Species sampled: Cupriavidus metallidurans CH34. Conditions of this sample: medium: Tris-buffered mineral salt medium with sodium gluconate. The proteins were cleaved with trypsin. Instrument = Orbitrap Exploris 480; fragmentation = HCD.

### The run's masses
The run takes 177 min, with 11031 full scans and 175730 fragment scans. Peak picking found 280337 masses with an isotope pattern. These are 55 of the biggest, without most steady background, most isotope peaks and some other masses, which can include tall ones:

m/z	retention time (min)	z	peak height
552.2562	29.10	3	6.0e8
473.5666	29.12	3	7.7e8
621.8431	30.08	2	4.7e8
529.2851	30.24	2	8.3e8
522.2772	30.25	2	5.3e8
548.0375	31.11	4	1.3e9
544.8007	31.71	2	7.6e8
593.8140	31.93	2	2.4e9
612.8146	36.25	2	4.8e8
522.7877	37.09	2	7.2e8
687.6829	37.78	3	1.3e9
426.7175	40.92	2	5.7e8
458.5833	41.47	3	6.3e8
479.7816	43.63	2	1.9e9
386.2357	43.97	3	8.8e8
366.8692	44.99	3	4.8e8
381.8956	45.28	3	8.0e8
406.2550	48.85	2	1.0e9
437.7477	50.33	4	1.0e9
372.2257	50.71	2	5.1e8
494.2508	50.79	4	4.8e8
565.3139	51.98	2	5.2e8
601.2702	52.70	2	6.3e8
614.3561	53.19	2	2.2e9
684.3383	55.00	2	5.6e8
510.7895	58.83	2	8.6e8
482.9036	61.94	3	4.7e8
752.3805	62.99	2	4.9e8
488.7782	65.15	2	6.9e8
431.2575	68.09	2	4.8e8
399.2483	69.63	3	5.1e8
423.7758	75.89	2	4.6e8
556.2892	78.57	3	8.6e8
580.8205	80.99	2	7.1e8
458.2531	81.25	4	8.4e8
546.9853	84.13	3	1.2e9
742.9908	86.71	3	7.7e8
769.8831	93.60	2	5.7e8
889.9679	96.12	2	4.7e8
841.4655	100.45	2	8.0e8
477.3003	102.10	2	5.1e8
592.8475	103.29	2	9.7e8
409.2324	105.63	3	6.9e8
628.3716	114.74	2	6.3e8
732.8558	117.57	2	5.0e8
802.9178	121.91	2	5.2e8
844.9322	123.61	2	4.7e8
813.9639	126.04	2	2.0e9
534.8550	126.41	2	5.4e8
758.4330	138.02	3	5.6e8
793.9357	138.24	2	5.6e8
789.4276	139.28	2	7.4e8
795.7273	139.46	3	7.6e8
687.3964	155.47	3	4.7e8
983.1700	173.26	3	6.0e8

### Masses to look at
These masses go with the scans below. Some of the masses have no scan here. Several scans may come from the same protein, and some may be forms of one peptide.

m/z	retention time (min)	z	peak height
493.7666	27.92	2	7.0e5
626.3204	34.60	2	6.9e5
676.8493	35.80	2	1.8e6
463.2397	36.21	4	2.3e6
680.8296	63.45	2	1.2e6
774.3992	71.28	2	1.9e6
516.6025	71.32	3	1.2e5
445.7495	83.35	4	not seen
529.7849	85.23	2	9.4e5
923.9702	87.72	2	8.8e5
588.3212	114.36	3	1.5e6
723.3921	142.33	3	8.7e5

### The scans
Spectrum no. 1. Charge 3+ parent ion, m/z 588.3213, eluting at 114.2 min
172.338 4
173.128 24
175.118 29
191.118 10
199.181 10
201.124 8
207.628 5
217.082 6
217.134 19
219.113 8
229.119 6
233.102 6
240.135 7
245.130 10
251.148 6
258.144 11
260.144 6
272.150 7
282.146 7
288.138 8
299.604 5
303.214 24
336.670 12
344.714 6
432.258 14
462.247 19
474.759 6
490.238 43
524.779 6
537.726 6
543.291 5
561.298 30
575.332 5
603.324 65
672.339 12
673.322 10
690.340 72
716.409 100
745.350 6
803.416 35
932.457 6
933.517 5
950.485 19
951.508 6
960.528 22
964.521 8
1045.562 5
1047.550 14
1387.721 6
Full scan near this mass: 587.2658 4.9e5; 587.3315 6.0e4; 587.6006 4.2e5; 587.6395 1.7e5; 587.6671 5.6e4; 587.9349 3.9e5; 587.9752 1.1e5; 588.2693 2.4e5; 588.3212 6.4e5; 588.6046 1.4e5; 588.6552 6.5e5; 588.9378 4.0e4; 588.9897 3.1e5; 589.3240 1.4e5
Peak assignments:
* 716.409 = b7
* 690.340 = y5
* 603.324 = b6
* 490.238 = b5
* 803.416 = y6
* 561.298 = y4
* 175.118 = y1
* 303.214 = y2
* 960.528 = b9
* 950.485 = y7
* 217.134 = int(PF-CO)
* 462.247 = a5
* 1047.550 = y8
* 432.258 = y3
* 336.670 = y5-H2O^2
* 672.339 = y5-H2O
* 258.144 = int(EK)
* 673.322 = y5-NH3
* 245.130 = int(PF)
* 240.135 = int(EK-H2O)
* 282.146 = b3
* 272.150 = y4-H2O^2
* 251.148 = int(HL)
* 543.291 = y4-H2O
* 207.628 = y3-H2O^2
* 575.332 = a6
Hits: {"(-17.03)-QAVAHLLPFIEEEKR": 0.99}
Source protein: Methionine synthase (metH, Q1LSA2)

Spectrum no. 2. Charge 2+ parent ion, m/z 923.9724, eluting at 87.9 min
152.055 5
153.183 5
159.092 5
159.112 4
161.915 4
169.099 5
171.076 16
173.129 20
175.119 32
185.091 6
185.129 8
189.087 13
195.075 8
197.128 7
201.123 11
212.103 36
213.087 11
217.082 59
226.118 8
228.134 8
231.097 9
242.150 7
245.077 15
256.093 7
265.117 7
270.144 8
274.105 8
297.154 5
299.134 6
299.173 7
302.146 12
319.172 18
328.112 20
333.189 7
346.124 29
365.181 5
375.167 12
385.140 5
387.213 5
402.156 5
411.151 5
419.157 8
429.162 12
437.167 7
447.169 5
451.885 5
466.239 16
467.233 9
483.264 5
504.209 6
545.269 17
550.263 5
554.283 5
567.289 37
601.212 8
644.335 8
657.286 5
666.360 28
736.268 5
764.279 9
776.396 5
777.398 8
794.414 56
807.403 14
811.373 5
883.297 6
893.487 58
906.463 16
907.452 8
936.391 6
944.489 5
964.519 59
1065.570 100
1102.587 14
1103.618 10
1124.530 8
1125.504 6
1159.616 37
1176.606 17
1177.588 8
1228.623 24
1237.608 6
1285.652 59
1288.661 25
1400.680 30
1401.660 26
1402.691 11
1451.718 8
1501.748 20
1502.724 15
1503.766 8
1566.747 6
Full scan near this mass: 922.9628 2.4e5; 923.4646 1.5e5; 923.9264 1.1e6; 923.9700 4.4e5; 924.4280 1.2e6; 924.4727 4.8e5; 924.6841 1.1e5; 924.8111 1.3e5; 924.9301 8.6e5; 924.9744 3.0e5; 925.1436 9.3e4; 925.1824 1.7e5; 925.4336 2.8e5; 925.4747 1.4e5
Peak assignments:
* 1285.652 = b12-NH3
* 1159.616 = y11
* 175.119 = y1
* 1288.661 = y12
* 545.269 = y5
* 906.463 = y8
* 807.403 = y7
* 1102.587 = y10
* 644.335 = y6
* 185.129 = b2
* 1451.718 = y13
* 333.189 = y3
Hits: {"IAPNYEGPVVYVPDASR": 0.99}
Source protein: Methionine synthase (metH, Q1LSA2)
Likely co-fragmented peptide: TDETDGYTAVQVTFGSR/2 at m/z 923.93, with b2 217.082, y3 319.172, b3 346.124, b4 447.169, y4 466.239, y5 567.289, y6 666.360, y7 794.414, y8 893.487, y9 964.519, y10 1065.570, y13 1400.680

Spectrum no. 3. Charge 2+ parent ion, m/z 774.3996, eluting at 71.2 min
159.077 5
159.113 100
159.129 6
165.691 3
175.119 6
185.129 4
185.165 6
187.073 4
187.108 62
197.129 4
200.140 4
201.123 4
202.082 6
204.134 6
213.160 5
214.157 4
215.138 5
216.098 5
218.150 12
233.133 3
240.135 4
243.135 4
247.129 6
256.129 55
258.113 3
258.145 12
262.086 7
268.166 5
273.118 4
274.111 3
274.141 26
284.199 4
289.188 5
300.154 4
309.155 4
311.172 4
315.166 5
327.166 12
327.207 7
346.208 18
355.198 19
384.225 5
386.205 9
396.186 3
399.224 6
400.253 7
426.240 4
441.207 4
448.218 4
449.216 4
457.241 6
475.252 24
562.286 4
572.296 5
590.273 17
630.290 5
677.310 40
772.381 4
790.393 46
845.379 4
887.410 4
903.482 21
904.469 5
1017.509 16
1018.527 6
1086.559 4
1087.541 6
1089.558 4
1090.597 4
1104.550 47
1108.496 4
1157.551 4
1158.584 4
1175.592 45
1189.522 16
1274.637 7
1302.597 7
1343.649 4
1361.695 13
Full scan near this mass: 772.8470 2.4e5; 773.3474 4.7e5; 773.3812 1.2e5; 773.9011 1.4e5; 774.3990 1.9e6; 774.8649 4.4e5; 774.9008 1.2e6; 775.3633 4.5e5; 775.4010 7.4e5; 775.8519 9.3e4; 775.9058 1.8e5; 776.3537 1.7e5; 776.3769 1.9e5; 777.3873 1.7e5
Peak assignments:
* 159.113 = a2
* 187.108 = b2
* 256.129 = b3-H2O
* 1104.550 = y11
* 790.393 = y8
* 1175.592 = y12
* 677.310 = y7
* 274.141 = b3
* 475.252 = y5
* 903.482 = y9
* 355.198 = b4-H2O
* 346.208 = y4
* 590.273 = y6
* 1017.509 = y10
* 1361.695 = y14
* 218.150 = y2
* 258.145 = int(SVA)
* 386.205 = int(ASNL)
* 1274.637 = y13
* 457.241 = y5-H2O
* 202.082 = int(SN)
* 1087.541 = y11-NH3
* 315.166 = int(SNL)
* 289.188 = y3
* 159.077 = int(AS)
* 240.135 = int(SVA-H2O)
* 273.118 = int(ASN)
* 772.381 = y8-H2O
* 200.140 = y2-H2O
* 201.123 = y2-NH3
* 1158.584 = y12-NH3
* 426.240 = b5-H2O
* 1086.559 = y11-H2O
* 187.073 = int(EG)
Hits: {"SVSVASNLLSDEGAAK": 0.99}
Source protein: Methionine synthase (metH, Q1LSA2)

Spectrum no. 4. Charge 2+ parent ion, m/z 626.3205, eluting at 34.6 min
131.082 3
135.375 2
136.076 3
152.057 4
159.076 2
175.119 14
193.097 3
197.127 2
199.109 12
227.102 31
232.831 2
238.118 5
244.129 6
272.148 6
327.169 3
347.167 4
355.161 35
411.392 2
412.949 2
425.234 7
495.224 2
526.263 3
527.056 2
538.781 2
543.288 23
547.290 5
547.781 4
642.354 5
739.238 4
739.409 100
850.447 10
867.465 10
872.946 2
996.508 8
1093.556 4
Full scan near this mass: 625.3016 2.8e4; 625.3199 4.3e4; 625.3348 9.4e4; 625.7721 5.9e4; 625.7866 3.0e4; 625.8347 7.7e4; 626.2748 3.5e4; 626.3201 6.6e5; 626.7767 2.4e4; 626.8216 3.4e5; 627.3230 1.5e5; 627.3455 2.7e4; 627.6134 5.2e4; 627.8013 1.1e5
Peak assignments:
* 739.409 = y7
* 355.161 = int(PEQ)
* 227.102 = int(PE)
* 543.288 = y5
* 175.119 = y1
* 199.109 = int(TP)
* 850.447 = y8-NH3
* 867.465 = y8
* 996.508 = y9
* 425.234 = y8-H2O^2
* 238.118 = b3-H2O
* 642.354 = y6
* 547.290 = y10^2
* 1093.556 = y10
* 347.167 = y3
* 526.263 = y5-NH3
* 131.082 = a2
* 197.127 = int(PV)
* 495.224 = b5-H2O
* 159.076 = b2
Hits: {"GTPEQPVPVGDR": 0.99}
Source protein: Methionine synthase (metH, Q1LSA2)

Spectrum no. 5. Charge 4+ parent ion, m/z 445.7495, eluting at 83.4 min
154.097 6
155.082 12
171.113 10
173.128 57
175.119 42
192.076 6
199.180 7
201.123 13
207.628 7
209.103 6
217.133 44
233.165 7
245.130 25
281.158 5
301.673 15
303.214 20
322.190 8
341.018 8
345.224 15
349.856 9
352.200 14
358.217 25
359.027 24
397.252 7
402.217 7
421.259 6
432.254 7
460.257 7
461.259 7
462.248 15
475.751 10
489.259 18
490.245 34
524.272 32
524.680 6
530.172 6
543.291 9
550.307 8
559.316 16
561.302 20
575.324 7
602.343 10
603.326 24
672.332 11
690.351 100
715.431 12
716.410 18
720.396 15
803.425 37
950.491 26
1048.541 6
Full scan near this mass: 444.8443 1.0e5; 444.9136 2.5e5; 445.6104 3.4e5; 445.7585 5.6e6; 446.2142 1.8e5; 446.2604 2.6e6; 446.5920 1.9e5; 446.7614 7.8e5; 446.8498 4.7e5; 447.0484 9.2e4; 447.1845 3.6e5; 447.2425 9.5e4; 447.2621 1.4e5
Relative to scan 1, the neutral mass is about 17.03 Da heavier. Shared peaks include scan 1's y1, y2, y3, y4, y5, y6 and y7.
Peak assignments:
* 690.351 = y5
* 175.119 = y1
* 803.425 = y6
* 490.245 = b5-NH3
* 524.272 = y8^2
* 950.491 = y7
* 245.130 = b5-H2O^2
* 358.217 = b7-H2O^2
* 603.326 = b6-NH3
* 303.214 = y2
* 561.302 = y4
* 716.410 = b7-NH3
* 489.259 = b5-H2O
* 301.673 = b6-H2O^2
* 352.200 = b4-H2O
* 715.431 = b7-H2O
* 672.332 = y5-H2O
* 171.113 = int(AV)
* 475.751 = y7^2
* 602.343 = b6-H2O
* 349.856 = y8^3
* 543.291 = y4-H2O
* 322.190 = int(AHL)
* 432.254 = y3
* 402.217 = y6^2
* 207.628 = y3-H2O^2
* 209.103 = int(AH)
* 421.259 = int(VAHL)
* 281.158 = y4^2
Hits: {"QAVAHLLPFIEEEKR": 0.99}
Source protein: Methionine synthase (metH, Q1LSA2)

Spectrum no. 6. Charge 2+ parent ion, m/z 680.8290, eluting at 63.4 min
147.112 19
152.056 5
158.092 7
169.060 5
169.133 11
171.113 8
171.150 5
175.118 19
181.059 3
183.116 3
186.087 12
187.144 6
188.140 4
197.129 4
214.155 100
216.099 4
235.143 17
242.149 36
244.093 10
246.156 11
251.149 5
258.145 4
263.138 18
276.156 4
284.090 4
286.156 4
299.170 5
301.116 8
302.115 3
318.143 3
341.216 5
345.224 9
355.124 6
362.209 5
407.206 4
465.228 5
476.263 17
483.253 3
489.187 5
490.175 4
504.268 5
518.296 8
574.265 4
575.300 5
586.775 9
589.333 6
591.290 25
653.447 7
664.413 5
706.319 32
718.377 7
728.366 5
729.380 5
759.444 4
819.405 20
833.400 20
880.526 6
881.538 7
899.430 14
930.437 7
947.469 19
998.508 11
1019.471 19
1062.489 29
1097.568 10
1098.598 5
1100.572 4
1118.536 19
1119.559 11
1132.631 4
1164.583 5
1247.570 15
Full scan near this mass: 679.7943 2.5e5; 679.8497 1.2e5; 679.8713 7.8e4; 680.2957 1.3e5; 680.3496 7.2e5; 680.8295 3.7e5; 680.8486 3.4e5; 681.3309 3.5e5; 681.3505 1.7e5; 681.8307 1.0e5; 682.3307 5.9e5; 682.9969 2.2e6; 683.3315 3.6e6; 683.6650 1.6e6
Peak assignments:
* 706.319 = y6
* 1062.489 = y9
* 591.290 = y5
* 819.405 = y7
* 947.469 = y8
* 175.118 = y1
* 476.263 = y4
* 1247.570 = y11
* 246.156 = y2
* 345.224 = y3
* 586.775 = y10-H2O^2
* 171.113 = b2
* 301.116 = int(GQD)
* 930.437 = y8-NH3
* 158.092 = y1-NH3
* 465.228 = y8-H2O^2
* 299.170 = b3
* 574.265 = y5-NH3
Hits: {"IGQDQLDDMVAR": 0.99}
Source protein: Methionine synthase (metH, Q1LSA2)

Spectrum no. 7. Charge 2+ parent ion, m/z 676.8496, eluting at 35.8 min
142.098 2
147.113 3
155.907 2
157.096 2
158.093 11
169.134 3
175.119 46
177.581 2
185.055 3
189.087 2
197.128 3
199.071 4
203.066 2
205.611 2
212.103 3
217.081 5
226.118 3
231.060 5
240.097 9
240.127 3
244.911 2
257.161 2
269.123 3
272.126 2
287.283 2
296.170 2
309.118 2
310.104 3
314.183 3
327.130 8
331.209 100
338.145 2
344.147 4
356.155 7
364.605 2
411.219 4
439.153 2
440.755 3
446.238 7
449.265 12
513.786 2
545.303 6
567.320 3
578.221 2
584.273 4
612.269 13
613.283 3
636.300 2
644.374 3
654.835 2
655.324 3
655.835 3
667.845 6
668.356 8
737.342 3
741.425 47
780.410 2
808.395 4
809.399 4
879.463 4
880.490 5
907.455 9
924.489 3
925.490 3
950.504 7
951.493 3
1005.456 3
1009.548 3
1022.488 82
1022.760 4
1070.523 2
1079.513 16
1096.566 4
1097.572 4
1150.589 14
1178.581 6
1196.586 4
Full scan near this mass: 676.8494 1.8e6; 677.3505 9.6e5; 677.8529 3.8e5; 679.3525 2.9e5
Peak assignments:
* 331.209 = y3
* 1022.488 = b9
* 741.425 = y7
* 175.119 = y1
* 1079.513 = b10
* 1150.589 = a11
* 612.269 = b5
* 449.265 = y8^2
* 158.093 = y1-NH3
* 907.455 = b8
* 240.097 = b2
* 327.130 = b3
* 446.238 = y4
* 1178.581 = b11
* 667.845 = precursor-H2O^2
* 545.303 = y5
* 217.081 = int(SE)
* 880.490 = y8-NH3
* 808.395 = b7
* 879.463 = a8
* 199.071 = int(SE-H2O)
* 1097.572 = y10-NH3 isotope
* 1096.566 = y10-NH3
* 169.134 = int(PV-CO)
* 1005.456 = b9-NH3
* 644.374 = y6
* 314.183 = y3-NH3
* 310.104 = b3-NH3
* 440.755 = y8-NH3^2
* 212.103 = a2
* 197.128 = int(PV)
* 1009.548 = y9-NH3
* 272.126 = int(VDG)
* 513.786 = y9^2
* 189.087 = int(SE-CO)
* 257.161 = y2-NH3
* 157.096 = int(GV)
* 309.118 = b3-H2O
Hits: {"(-17.03)-QQSERPVVDGVR": 0.99}
Source protein: Methionine synthase (metH, Q1LSA2)

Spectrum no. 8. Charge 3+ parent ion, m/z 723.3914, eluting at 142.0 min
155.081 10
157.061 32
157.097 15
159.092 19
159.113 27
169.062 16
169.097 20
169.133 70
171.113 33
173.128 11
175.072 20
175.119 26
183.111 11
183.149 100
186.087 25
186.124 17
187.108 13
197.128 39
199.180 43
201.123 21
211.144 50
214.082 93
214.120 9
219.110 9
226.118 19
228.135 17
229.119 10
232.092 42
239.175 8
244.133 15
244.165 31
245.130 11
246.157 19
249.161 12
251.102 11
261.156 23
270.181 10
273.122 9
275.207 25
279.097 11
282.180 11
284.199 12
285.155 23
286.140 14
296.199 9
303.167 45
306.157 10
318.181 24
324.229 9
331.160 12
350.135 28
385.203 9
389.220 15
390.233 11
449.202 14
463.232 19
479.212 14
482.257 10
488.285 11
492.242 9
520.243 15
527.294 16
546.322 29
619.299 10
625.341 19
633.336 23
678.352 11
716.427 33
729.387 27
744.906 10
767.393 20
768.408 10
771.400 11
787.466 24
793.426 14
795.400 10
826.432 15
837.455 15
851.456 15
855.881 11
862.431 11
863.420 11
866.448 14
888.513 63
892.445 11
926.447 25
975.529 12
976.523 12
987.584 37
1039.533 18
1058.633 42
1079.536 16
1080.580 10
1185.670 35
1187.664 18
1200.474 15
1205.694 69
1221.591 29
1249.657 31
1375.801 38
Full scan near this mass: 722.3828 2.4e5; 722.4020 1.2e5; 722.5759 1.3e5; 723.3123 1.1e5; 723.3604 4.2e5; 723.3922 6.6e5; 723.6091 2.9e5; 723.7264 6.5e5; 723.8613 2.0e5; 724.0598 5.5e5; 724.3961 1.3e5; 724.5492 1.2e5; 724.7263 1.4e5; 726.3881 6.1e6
Peak assignments:
* 214.082 = b3-H2O
* 1205.694 = y12
* 888.513 = y9
* 303.167 = a4
* 1058.633 = y11
* 232.092 = b3
* 1375.801 = y14
* 987.584 = y10
* 716.427 = y7
* 157.061 = b2-H2O
* 546.322 = y5
* 350.135 = int(ADY)
* 275.207 = y2
* 318.181 = int(GLF)
* 787.466 = y8
* 175.072 = b2
* 1187.664 = y12-H2O
* 228.135 = int(GVA)
* 389.220 = int(GLFA)
* 449.202 = int(VADY)
* 286.140 = int(VAD)
* 187.108 = y3-NH3^2
* 284.199 = int(IGL)
* 331.160 = b4
* 390.233 = y3
* 270.181 = int(IGV)
Hits: {"SSGVADYIGLFAVTAGIGVDKK": 0.99}
Source protein: Methionine synthase (metH, Q1LSA2)

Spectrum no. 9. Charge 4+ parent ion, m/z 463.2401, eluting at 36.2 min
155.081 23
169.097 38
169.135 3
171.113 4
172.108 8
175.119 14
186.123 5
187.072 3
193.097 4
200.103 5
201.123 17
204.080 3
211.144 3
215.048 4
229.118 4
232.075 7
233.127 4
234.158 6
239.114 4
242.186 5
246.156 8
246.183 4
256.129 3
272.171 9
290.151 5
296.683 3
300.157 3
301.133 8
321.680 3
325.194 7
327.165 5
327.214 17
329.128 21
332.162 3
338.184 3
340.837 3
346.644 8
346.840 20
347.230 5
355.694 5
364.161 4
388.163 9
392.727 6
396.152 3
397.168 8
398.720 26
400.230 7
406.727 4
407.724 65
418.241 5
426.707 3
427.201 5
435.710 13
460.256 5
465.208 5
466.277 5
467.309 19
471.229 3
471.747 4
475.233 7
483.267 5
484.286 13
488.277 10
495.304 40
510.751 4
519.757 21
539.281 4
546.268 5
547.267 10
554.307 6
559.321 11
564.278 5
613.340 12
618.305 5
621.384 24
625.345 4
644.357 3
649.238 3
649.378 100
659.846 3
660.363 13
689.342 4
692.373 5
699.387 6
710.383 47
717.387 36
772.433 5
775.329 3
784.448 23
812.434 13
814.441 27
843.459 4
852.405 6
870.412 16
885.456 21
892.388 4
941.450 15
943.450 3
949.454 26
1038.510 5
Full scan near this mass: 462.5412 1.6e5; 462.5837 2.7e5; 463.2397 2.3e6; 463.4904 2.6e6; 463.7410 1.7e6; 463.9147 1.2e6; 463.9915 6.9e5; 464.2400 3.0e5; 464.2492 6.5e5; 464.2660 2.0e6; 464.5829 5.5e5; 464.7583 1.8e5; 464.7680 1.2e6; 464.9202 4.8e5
Peak assignments:
* 649.378 = b7
* 710.383 = y6
* 495.304 = b5
* 621.384 = a7
* 784.448 = a8
* 329.128 = int(PAC(+57.02))
* 519.757 = y9^2
* 346.840 = y9^3
* 467.309 = a5
* 327.214 = b3
* 870.412 = y7
* 941.450 = y8
* 435.710 = y7^2
* 484.286 = y4
* 812.434 = b8
* 613.340 = y5
* 325.194 = b7^2
* 852.405 = b16^2
* 347.230 = y3
* 564.278 = int(PEHTV)
* 1038.510 = y9
* 466.277 = y4-H2O
* 465.208 = int(PEHT)
* 355.694 = y6^2
* 692.373 = y6-H2O
* 427.201 = y7-NH3^2
* 246.183 = y2
* 406.727 = b8^2
* 510.751 = y9-H2O^2
* 364.161 = int(PEH)
* 171.113 = b2
* 426.707 = y7-H2O^2
* 471.229 = y8^2
* 332.162 = int(YPA)
* 296.683 = b6^2
* 338.184 = int(HTV)
Hits: {"GIRPAPGYPAC(+57.02)PEHTVK": 0.99}
Source protein: Methionine synthase (metH, Q1LSA2)

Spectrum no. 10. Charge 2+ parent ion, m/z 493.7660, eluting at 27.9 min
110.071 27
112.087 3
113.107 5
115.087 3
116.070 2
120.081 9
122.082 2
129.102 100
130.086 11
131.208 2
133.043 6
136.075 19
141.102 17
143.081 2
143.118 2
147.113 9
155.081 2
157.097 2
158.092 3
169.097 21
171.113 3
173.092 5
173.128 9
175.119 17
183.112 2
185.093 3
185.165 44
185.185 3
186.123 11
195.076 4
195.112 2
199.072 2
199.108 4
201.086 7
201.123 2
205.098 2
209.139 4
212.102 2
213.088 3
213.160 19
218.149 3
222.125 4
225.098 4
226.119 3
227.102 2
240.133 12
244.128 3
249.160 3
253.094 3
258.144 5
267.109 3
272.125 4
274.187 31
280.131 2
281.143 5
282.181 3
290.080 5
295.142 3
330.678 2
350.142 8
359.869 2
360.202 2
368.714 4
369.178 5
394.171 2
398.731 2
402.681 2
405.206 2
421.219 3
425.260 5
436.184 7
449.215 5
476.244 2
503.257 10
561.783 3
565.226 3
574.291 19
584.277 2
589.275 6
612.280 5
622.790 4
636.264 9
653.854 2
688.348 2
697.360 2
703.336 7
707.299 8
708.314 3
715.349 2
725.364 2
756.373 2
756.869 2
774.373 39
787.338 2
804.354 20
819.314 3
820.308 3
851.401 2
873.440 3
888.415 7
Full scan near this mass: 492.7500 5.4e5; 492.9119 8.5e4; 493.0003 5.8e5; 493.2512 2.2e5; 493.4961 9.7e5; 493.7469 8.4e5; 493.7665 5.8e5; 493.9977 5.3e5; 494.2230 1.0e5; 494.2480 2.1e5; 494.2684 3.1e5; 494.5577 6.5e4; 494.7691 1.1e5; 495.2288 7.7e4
Peak assignments:
* 185.165 = a2
* 774.373 = y8
* 274.187 = y2
* 213.160 = b2
* 574.291 = y6
* 175.119 = y1
* 503.257 = y5
* 703.336 = y7
* 272.125 = int(AEA)
* 112.087 = R-NH3 immonium
* 873.440 = y9
* 158.092 = y1-NH3
Hits: {"LVAEAGGDVR": 0.99}
Source protein: Methionine synthase (metH, Q1LSA2)

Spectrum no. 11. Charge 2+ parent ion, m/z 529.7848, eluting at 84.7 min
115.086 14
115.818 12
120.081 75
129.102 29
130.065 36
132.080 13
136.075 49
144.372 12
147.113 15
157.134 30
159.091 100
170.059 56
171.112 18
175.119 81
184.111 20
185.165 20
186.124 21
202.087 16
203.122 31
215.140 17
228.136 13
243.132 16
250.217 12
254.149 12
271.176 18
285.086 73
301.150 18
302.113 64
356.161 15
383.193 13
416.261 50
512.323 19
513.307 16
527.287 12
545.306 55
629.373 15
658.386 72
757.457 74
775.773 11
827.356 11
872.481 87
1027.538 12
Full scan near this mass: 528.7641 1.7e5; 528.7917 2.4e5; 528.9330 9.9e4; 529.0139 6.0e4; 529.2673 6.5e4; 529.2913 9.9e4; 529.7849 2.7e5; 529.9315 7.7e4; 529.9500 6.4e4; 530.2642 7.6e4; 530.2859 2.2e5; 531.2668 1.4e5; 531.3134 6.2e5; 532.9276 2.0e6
Peak assignments:
* 159.091 = W immonium
* 872.481 = y8
* 175.119 = y1
* 757.457 = y7
* 658.386 = y6
* 302.113 = b2
* 545.306 = y5
* 416.261 = y4
* 271.176 = y2-NH3
* 171.112 = int(GL)
* 215.140 = int(IE-CO)
* 243.132 = int(IE)
* 527.287 = y5-H2O
Hits: {"WDVIEAGLR": 0.99}
Source protein: Methionine synthase (metH, Q1LSA2)

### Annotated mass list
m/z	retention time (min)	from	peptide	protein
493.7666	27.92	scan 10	LVAEAGGDVR	metH
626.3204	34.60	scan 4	GTPEQPVPVGDR	metH
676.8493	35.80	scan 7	(-17.03)-QQSERPVVDGVR	metH
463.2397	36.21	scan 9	GIRPAPGYPAC(+57.02)PEHTVK	metH
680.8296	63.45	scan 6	IGQDQLDDMVAR	metH
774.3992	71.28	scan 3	SVSVASNLLSDEGAAK	metH
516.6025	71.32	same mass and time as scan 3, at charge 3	SVSVASNLLSDEGAAK	metH
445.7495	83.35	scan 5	QAVAHLLPFIEEEKR	metH
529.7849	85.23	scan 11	WDVIEAGLR	metH
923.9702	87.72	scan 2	IAPNYEGPVVYVPDASR	metH
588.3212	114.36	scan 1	(-17.03)-QAVAHLLPFIEEEKR	metH
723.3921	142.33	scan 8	SSGVADYIGLFAVTAGIGVDKK	metH

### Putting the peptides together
- Scans 1, 2, 3, 4, 5, 6, 7, 8, 9, 10 and 11: 10 peptides of Methionine synthase (metH, Q1LSA2). These scans cover residues 109-117, 324-335, 404-428, 534-566, 720-731, 745-766, 826-842 and 888-899 of its 915 residues.